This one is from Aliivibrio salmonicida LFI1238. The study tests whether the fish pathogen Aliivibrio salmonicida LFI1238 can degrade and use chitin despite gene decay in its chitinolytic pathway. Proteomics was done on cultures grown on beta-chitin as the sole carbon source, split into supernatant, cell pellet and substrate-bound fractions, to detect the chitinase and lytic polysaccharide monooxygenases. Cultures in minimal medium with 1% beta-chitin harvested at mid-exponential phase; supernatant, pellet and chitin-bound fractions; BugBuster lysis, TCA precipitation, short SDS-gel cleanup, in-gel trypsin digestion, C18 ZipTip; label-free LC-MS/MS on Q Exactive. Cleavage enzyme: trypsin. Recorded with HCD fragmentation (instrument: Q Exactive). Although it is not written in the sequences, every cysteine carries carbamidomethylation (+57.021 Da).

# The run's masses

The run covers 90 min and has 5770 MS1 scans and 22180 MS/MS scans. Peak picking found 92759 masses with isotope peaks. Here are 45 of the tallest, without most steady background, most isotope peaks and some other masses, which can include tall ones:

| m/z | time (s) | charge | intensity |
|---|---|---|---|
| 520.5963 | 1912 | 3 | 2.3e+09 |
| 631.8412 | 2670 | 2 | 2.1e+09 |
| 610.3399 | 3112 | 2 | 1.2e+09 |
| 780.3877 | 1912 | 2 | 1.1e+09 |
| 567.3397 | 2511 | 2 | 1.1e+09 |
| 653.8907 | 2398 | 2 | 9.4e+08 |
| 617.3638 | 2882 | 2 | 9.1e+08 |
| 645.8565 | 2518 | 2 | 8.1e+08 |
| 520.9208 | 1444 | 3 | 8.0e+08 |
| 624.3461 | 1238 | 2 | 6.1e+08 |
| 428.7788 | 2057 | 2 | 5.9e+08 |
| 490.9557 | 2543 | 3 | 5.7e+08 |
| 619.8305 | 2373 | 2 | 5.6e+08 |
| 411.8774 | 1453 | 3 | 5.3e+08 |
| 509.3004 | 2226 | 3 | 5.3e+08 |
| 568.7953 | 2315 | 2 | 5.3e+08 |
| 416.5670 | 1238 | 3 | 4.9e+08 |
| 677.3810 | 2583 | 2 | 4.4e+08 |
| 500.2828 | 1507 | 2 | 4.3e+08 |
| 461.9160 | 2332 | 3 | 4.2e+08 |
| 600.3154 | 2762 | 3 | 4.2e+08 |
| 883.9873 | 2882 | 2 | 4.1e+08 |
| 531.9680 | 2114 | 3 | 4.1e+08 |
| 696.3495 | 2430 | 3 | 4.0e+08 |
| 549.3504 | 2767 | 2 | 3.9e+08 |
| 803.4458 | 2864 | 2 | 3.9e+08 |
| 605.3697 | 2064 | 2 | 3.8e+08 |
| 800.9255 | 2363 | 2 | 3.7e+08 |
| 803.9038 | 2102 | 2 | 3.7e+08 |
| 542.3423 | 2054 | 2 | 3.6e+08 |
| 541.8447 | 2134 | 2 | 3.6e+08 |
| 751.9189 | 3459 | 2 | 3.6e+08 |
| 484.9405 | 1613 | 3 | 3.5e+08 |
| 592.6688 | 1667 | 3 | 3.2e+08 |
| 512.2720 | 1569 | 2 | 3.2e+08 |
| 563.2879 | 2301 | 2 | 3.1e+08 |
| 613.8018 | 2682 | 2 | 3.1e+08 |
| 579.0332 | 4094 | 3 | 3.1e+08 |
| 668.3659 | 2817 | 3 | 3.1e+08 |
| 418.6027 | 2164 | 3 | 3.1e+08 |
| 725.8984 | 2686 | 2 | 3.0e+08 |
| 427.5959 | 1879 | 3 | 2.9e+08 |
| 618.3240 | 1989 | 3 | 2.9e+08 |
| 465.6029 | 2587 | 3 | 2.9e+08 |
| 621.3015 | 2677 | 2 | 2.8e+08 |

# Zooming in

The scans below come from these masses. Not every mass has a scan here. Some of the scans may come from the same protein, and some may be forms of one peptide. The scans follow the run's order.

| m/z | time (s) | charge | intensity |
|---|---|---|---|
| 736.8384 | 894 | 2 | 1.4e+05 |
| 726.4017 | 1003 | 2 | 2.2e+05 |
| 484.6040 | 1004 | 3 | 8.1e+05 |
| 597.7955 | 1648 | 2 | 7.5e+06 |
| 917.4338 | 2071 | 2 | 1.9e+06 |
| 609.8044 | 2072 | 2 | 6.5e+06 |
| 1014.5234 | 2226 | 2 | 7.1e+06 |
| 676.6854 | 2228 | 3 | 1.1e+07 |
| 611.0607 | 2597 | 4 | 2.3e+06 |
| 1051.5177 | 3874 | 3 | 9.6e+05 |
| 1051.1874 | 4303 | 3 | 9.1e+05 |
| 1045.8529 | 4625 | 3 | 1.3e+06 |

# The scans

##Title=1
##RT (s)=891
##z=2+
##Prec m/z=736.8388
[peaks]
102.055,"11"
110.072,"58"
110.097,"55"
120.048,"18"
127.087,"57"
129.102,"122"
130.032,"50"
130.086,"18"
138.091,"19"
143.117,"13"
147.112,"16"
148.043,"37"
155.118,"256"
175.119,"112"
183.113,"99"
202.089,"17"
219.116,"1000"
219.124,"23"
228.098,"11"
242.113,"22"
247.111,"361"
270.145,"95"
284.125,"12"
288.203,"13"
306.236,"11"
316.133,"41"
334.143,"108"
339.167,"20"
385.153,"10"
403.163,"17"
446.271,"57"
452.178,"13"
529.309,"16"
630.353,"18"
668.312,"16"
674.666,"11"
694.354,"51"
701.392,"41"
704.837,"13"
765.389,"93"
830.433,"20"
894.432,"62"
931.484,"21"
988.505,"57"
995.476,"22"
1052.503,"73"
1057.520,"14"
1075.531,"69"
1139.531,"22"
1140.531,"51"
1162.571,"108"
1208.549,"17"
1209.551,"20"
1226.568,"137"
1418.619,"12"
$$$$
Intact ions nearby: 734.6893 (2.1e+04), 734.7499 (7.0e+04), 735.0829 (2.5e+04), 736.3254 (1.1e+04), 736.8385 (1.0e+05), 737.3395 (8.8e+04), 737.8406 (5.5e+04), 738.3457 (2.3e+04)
Ranked matches:
* M[Oxidation]VSSGTEATM[Oxidation]SAIR - 0.99
What each peak is: 175.119: y1, 288.203: y2, 446.271: y4, 694.354: y6, 765.389: y7, 894.432: y8, 995.476: y9, 1052.503: y10, 1139.531: y11, 1226.568: y12, 247.111: b2, 334.143: b3, 529.309: y5-CH4SO, 630.353: y6-CH4SO, 701.392: y7-CH4SO, 830.433: y8-CH4SO, 931.484: y9-CH4SO, 988.505: y10-CH4SO, 1075.531: y11-CH4SO, 1162.571: y12-CH4SO, 1208.549: y12-H2O, 1209.551: y12-NH3, 183.113: b2-CH4SO, 270.145: b3-CH4SO, 316.133: b3-H2O, 403.163: b4-H2O, 120.048: a1, 219.116: a2, 704.837: parent-CH4SO++, 102.055: E immonium

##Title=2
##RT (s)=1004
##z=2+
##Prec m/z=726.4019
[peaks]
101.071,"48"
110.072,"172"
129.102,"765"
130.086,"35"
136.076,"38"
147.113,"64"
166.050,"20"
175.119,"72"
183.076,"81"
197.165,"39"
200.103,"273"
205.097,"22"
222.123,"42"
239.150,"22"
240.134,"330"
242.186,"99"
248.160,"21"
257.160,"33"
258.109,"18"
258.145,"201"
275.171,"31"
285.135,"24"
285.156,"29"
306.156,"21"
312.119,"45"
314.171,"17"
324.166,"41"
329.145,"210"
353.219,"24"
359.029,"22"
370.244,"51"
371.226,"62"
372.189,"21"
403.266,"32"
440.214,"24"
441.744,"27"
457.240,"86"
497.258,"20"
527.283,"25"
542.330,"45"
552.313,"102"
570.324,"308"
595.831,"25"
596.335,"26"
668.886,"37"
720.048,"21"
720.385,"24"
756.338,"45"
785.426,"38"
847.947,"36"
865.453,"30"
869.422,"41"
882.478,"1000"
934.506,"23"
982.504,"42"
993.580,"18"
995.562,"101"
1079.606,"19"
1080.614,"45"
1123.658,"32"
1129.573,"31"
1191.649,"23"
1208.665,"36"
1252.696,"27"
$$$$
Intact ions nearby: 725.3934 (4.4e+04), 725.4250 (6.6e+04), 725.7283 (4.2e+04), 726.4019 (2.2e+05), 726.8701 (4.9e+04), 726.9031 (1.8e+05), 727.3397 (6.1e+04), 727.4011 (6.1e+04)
Ranked matches:
* AQEKIPGGVNSPVR - 0.90
What each peak is: 175.119: y1, 785.426: y8, 882.478: y9, 441.744: y9++, 995.562: y10, 1123.658: y11, 1252.696: y12, 200.103: b2, 329.145: b3, 457.240: b4, 570.324: b5, 257.160: y2-NH3, 865.453: y9-NH3, 183.076: b2-NH3, 312.119: b3-NH3, 440.214: b4-NH3, 552.313: b5-H2O, 542.330: a5, 240.134: int(EK-H2O), 242.186: int(KI), 258.109: int(QE), 258.145: int(EK), 353.219: int(EKI-H2O), 371.226: int(EKI), 101.071: Q immonium

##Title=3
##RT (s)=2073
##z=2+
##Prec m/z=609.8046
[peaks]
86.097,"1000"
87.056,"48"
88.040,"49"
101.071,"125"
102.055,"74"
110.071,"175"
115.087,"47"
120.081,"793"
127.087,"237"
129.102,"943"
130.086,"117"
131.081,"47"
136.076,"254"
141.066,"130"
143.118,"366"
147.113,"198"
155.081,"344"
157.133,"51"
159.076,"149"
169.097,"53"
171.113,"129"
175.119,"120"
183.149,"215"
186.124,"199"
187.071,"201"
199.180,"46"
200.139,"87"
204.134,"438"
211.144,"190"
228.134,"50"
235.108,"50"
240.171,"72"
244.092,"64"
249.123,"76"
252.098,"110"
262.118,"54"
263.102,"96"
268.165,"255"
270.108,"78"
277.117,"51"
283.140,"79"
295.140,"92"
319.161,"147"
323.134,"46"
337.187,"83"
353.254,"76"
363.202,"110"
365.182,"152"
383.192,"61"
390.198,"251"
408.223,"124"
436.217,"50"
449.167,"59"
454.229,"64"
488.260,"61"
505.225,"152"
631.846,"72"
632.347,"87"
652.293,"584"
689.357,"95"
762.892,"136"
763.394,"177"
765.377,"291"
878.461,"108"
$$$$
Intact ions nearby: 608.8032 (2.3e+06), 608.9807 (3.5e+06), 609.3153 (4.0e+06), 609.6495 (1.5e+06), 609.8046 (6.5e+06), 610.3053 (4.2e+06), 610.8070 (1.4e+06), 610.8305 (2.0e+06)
Ranked matches:
* ADGPLIFDADGK - 0.99
What each peak is: 147.113: y1, 204.134: y2, 319.161: y3, 390.198: y4, 505.225: y5, 652.293: y6, 765.377: y7, 383.192: y7++, 878.461: y8, 488.260: y9++, 187.071: b2, 244.092: b3, 454.229: b5, 129.102: y1-H2O, 130.086: y1-NH3, 186.124: y2-H2O, 323.134: b4-H2O, 436.217: b5-H2O, 159.076: a2, 127.087: int(GP-CO), 155.081: int(GP), 183.149: int(PL-CO), 211.144: int(PL), 235.108: int(FD-CO), 263.102: int(FD), 268.165: int(GPL), 270.108: int(DGP), 449.167: int(FDAD), 86.097: L/I immonium, 88.040: D immonium, 120.081: F immonium

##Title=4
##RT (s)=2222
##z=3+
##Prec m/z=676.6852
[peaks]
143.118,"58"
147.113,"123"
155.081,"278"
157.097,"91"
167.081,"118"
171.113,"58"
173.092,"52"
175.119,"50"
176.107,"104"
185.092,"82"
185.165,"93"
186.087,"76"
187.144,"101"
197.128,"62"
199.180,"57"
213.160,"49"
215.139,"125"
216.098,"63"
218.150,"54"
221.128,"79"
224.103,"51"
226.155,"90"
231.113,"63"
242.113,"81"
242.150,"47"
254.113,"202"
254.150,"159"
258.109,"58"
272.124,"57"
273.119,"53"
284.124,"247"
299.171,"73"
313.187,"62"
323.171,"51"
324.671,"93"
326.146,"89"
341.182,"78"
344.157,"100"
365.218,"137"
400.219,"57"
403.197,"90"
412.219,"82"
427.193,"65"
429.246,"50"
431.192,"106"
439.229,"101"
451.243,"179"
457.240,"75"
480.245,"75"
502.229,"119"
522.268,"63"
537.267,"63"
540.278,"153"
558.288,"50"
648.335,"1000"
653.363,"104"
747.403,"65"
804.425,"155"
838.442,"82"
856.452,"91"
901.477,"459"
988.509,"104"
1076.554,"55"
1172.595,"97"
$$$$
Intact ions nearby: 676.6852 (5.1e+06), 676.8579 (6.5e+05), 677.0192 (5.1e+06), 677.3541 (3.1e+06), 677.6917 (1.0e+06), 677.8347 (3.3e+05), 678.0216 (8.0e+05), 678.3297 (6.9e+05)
Ranked matches:
* AGSGALTLGQPSSPGVPADFAK - 0.99
What each peak is: 147.113: y1, 218.150: y2, 365.218: y3, 480.245: y4, 648.335: y6, 324.671: y6++, 747.403: y7, 804.425: y8, 901.477: y9, 451.243: y9++, 988.509: y10, 1172.595: y12, 216.098: b3, 273.119: b4, 344.157: b5, 457.240: b6, 558.288: b7, 856.452: b10, 326.146: b5-H2O, 439.229: b6-H2O, 540.278: b7-H2O, 653.363: b8-H2O, 838.442: b10-H2O, 429.246: a6, 143.118: int(LG-CO), 155.081: int(PG), 157.097: int(GV), 167.081: int(PS-H2O), 171.113: int(LG), 185.092: int(PS), 186.087: int(GQ), 187.144: int(LT-CO), 197.128: int(VP), 215.139: int(LT), 224.103: int(SPG-H2O), 242.113: int(SPG), 242.150: int(GAL), 254.113: int(PSS-H2O), 254.150: int(PGV), 272.124: int(PSS), 284.124: int(PAD), 299.171: int(LGQ), 341.182: int(SPGV), 400.219: int(TLGQ), 431.192: int(PADF), 502.229: int(PADFA), 537.267: int(PGVPAD)

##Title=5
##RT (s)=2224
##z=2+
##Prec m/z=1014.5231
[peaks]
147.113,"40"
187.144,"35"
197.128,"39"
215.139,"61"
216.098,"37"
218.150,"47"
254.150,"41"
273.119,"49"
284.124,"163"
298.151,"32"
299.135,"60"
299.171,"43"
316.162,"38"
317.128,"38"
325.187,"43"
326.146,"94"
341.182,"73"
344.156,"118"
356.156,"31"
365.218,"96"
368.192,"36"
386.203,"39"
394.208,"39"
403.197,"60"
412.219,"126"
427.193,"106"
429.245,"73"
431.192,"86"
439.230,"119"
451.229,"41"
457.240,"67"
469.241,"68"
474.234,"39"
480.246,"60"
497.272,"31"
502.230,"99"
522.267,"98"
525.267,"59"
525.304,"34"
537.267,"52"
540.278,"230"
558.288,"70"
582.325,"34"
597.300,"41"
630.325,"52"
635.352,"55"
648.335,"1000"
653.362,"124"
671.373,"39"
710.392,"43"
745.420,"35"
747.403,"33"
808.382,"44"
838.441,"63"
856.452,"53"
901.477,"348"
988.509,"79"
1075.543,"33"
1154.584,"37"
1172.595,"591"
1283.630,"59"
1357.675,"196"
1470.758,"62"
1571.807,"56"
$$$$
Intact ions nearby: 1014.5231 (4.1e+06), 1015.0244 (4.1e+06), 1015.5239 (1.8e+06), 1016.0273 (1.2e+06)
Same neutral mass as scan 4, in a different charge state and at about the same time. Shared peaks include scan 4's y2, y3, y4, y6, y7, y9, y10 and y12.
Ranked matches:
* AGSGALTLGQPSSPGVPADFAK - 0.99
What each peak is: 147.113: y1, 218.150: y2, 365.218: y3, 480.246: y4, 648.335: y6, 747.403: y7, 901.477: y9, 988.509: y10, 1075.543: y11, 1172.595: y12, 1357.675: y14, 1470.758: y15, 1571.807: y16, 216.098: b3, 273.119: b4, 344.156: b5, 457.240: b6, 558.288: b7, 671.373: b8, 856.452: b10, 630.325: y6-H2O, 1154.584: y12-H2O, 1283.630: y13-NH3, 326.146: b5-H2O, 439.230: b6-H2O, 540.278: b7-H2O, 653.362: b8-H2O, 838.441: b10-H2O, 316.162: a5, 429.245: a6, 187.144: int(LT-CO), 197.128: int(VP), 215.139: int(LT), 254.150: int(PGV), 284.124: int(PAD), 299.171: int(LGQ), 325.187: int(GVPA), 341.182: int(SPGV), 431.192: int(PADF), 502.230: int(PADFA), 525.267: int(PSSPGV), 537.267: int(PGVPAD)

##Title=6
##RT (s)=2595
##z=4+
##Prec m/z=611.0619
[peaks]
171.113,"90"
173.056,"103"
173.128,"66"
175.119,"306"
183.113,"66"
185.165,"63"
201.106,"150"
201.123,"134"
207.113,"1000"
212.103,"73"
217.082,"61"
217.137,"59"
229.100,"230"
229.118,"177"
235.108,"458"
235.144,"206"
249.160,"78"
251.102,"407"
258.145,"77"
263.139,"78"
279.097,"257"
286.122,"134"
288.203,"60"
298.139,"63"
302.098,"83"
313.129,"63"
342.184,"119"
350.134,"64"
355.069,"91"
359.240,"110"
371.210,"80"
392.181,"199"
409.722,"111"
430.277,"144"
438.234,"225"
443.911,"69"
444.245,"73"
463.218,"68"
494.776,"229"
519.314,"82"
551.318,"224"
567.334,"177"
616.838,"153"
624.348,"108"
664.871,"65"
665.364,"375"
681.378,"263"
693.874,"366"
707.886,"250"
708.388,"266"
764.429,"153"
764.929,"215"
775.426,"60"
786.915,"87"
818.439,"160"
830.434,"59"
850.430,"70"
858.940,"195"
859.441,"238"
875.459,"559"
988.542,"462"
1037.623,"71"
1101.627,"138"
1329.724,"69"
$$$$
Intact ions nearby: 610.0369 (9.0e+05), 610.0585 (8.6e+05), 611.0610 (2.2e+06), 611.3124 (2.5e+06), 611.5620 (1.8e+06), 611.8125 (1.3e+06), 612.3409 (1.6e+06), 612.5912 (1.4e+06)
Ranked matches:
* AYIDYVGSWGPMILGHNHAAIR - 0.99
What each peak is: 175.119: y1, 288.203: y2, 359.240: y3, 430.277: y4, 567.334: y5, 681.378: y6, 818.439: y7, 409.722: y7++, 875.459: y8, 438.234: y8++, 988.542: y9, 494.776: y9++, 1101.627: y10, 551.318: y10++, 616.838: y11++, 1329.724: y12, 665.364: y12++, 443.911: y12+++, 693.874: y13++, 786.915: y14++, 830.434: y15++, 858.940: y16++, 235.108: b2, 463.218: b4, 850.430: y16-NH3++, 207.113: a2, 171.113: int(LG), 201.106: int(PM-CO), 201.123: int(ID-CO), 229.100: int(PM), 229.118: int(ID), 235.144: int(YV-CO), 251.102: int(DY-CO), 263.139: int(YV), 279.097: int(DY), 286.122: int(GPM), 342.184: int(PMI), 392.181: int(YID), 444.245: y12+++ 13C, 859.441: y16++ 13C

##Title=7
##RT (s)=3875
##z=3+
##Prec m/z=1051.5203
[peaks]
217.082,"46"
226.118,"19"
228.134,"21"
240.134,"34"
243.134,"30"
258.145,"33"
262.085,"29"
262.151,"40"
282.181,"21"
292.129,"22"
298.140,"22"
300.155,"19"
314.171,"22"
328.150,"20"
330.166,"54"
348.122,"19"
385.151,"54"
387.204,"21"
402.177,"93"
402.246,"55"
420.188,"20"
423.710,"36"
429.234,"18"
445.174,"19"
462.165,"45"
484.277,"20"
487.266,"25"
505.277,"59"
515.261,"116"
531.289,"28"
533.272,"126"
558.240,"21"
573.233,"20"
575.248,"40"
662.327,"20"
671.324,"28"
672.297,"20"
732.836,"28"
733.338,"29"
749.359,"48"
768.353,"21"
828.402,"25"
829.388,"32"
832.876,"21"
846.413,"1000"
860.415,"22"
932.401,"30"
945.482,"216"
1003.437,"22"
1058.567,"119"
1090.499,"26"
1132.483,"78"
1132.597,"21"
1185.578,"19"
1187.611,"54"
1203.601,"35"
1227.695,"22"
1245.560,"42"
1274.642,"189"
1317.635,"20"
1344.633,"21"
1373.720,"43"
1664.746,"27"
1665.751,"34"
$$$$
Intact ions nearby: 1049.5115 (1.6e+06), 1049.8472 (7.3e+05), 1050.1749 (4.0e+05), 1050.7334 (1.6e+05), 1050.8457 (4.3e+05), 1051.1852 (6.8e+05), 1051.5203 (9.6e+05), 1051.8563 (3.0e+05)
Ranked matches:
* GLSFGAPTETEINM[Oxidation]AELVSELVPSMEQVR isolated at M+2 - 0.99
What each peak is: 402.246: y3, 531.289: y4, 662.327: y5, 749.359: y6, 846.413: y7, 423.710: y7++, 945.482: y8, 1058.567: y9, 1187.611: y10, 1274.642: y11, 1373.720: y12, 258.145: b3, 533.272: b6, 860.415: b9, 1090.499: b11, 1317.635: b13, 1664.746: b16, 828.402: y7-H2O, 829.388: y7-NH3, 240.134: b3-H2O, 387.204: b4-H2O, 515.261: b6-H2O, 1185.578: b12-H2O, 505.277: a6, 217.082: int(SE), 226.118: int(GAP), 228.134: int(IN), 243.134: int(EI), 262.085: int(NM[Oxidation]), 292.129: int(SFG), 314.171: int(AEL), 328.150: int(PTE), 330.166: int(SEL), 348.122: int(M[Oxidation]AE), 429.234: int(ELVS), 445.174: int(PSME), 462.165: int(NM[Oxidation]AE), 558.240: int(PTETE), 573.233: int(PSMEQ), 671.324: int(PTETEI), 672.297: int(PSMEQV), 1665.751: b16 13C

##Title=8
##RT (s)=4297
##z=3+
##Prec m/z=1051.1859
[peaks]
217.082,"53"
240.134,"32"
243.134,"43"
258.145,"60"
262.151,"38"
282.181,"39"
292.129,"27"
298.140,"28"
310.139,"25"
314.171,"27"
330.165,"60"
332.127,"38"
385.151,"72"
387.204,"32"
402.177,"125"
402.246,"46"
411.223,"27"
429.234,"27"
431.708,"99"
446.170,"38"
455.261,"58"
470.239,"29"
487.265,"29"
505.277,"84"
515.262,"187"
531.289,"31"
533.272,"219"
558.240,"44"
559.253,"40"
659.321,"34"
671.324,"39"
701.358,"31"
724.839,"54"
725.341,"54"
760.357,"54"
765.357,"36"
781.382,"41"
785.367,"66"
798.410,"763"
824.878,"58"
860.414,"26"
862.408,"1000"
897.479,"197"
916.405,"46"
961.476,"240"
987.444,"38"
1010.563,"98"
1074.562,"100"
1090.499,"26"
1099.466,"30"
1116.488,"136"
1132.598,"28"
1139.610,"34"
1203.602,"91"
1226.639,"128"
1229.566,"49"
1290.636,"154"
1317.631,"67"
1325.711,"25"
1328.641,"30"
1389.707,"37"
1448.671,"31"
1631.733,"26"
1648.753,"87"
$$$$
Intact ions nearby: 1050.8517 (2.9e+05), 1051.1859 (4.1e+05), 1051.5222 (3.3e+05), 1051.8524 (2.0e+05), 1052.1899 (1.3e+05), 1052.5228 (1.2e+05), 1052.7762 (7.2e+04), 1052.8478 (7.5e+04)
Ranked matches:
* GLSFGAPTETEINMAELVSELVPSM[Oxidation]EQVR isolated at M+1 - 0.99
What each peak is: 402.246: y3, 531.289: y4, 765.357: y6, 862.408: y7, 431.708: y7++, 1074.562: y9, 1290.636: y11, 1389.707: y12, 258.145: b3, 533.272: b6, 860.414: b9, 1090.499: b11, 1317.631: b13, 1448.671: b14, 1648.753: b16, 701.358: y6-CH4SO, 798.410: y7-CH4SO, 897.479: y8-CH4SO, 1010.563: y9-CH4SO, 1139.610: y10-CH4SO, 1226.639: y11-CH4SO, 1325.711: y12-CH4SO, 240.134: b3-H2O, 387.204: b4-H2O, 515.262: b6-H2O, 1631.733: b16-NH3, 505.277: a6, 217.082: int(SE), 243.134: int(EI), 292.129: int(SFG), 314.171: int(AEL), 330.165: int(SEL), 332.127: int(MAE), 429.234: int(ELVS), 446.170: int(NMAE), 558.240: int(PTETE), 671.324: int(PTETEI)

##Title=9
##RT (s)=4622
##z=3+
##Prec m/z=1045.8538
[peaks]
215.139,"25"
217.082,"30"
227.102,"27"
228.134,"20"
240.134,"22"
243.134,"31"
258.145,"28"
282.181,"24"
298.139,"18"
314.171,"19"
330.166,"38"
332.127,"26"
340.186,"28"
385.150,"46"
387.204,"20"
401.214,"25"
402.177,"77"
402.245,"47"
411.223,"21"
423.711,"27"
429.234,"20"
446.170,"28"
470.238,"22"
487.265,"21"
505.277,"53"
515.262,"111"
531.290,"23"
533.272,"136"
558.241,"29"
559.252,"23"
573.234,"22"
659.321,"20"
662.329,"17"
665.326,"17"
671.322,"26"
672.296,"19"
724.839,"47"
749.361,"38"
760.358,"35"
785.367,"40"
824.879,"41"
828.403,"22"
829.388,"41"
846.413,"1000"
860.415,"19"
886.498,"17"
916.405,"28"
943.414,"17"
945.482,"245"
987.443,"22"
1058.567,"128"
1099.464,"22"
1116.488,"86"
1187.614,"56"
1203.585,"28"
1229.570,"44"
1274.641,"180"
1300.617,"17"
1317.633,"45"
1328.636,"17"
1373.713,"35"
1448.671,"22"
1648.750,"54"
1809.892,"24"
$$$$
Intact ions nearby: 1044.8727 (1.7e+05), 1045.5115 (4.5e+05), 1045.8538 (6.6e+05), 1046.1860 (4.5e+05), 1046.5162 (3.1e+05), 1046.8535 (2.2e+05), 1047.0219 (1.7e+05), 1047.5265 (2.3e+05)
Ranked matches:
* GLSFGAPTETEINMAELVSELVPSMEQVR isolated at M+1 - 0.99
What each peak is: 402.245: y3, 531.290: y4, 662.329: y5, 749.361: y6, 846.413: y7, 423.711: y7++, 945.482: y8, 1058.567: y9, 1187.614: y10, 1274.641: y11, 1373.713: y12, 258.145: b3, 533.272: b6, 860.415: b9, 1203.585: b12, 1317.633: b13, 1448.671: b14, 1648.750: b16, 828.403: y7-H2O, 829.388: y7-NH3, 1328.636: y24-NH3++, 240.134: b3-H2O, 387.204: b4-H2O, 515.262: b6-H2O, 1300.617: b13-NH3, 505.277: a6, 215.139: int(EI-CO), 217.082: int(SE), 228.134: int(IN), 243.134: int(EI), 314.171: int(AEL), 330.166: int(SEL), 332.127: int(MAE), 429.234: int(ELVS), 446.170: int(NMAE), 558.241: int(PTETE), 573.234: int(PSMEQ), 671.322: int(PTETEI)

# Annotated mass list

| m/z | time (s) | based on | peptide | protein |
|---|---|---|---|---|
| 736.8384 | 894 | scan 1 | M[Oxidation]VSSGTEATM[Oxidation]SAIR | hemL |
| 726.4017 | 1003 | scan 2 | AQEKIPGGVNSPVR | hemL |
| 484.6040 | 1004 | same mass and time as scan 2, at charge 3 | AQEKIPGGVNSPVR | hemL |
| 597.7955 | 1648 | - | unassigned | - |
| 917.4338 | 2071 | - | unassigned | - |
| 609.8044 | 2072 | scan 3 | ADGPLIFDADGK | hemL |
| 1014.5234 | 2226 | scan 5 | AGSGALTLGQPSSPGVPADFAK | hemL |
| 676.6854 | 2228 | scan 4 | AGSGALTLGQPSSPGVPADFAK | hemL |
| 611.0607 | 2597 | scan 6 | AYIDYVGSWGPMILGHNHAAIR | hemL |
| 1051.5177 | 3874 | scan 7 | GLSFGAPTETEINM[Oxidation]AELVSELVPSMEQVR isolated at M+2 | hemL |
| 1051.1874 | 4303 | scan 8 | GLSFGAPTETEINMAELVSELVPSM[Oxidation]EQVR isolated at M+1 | hemL |
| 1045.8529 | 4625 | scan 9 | GLSFGAPTETEINMAELVSELVPSMEQVR isolated at M+1 | hemL |

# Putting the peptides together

- Scans 1, 2, 3, 4, 5, 6, 7, 8 and 9: 6 peptides of Glutamate-1-semialdehyde 2,1-aminomutase (hemL, B6EL04). These scans cover residues 11-24, 39-72, 82-124 and 153-174 of its 431 residues.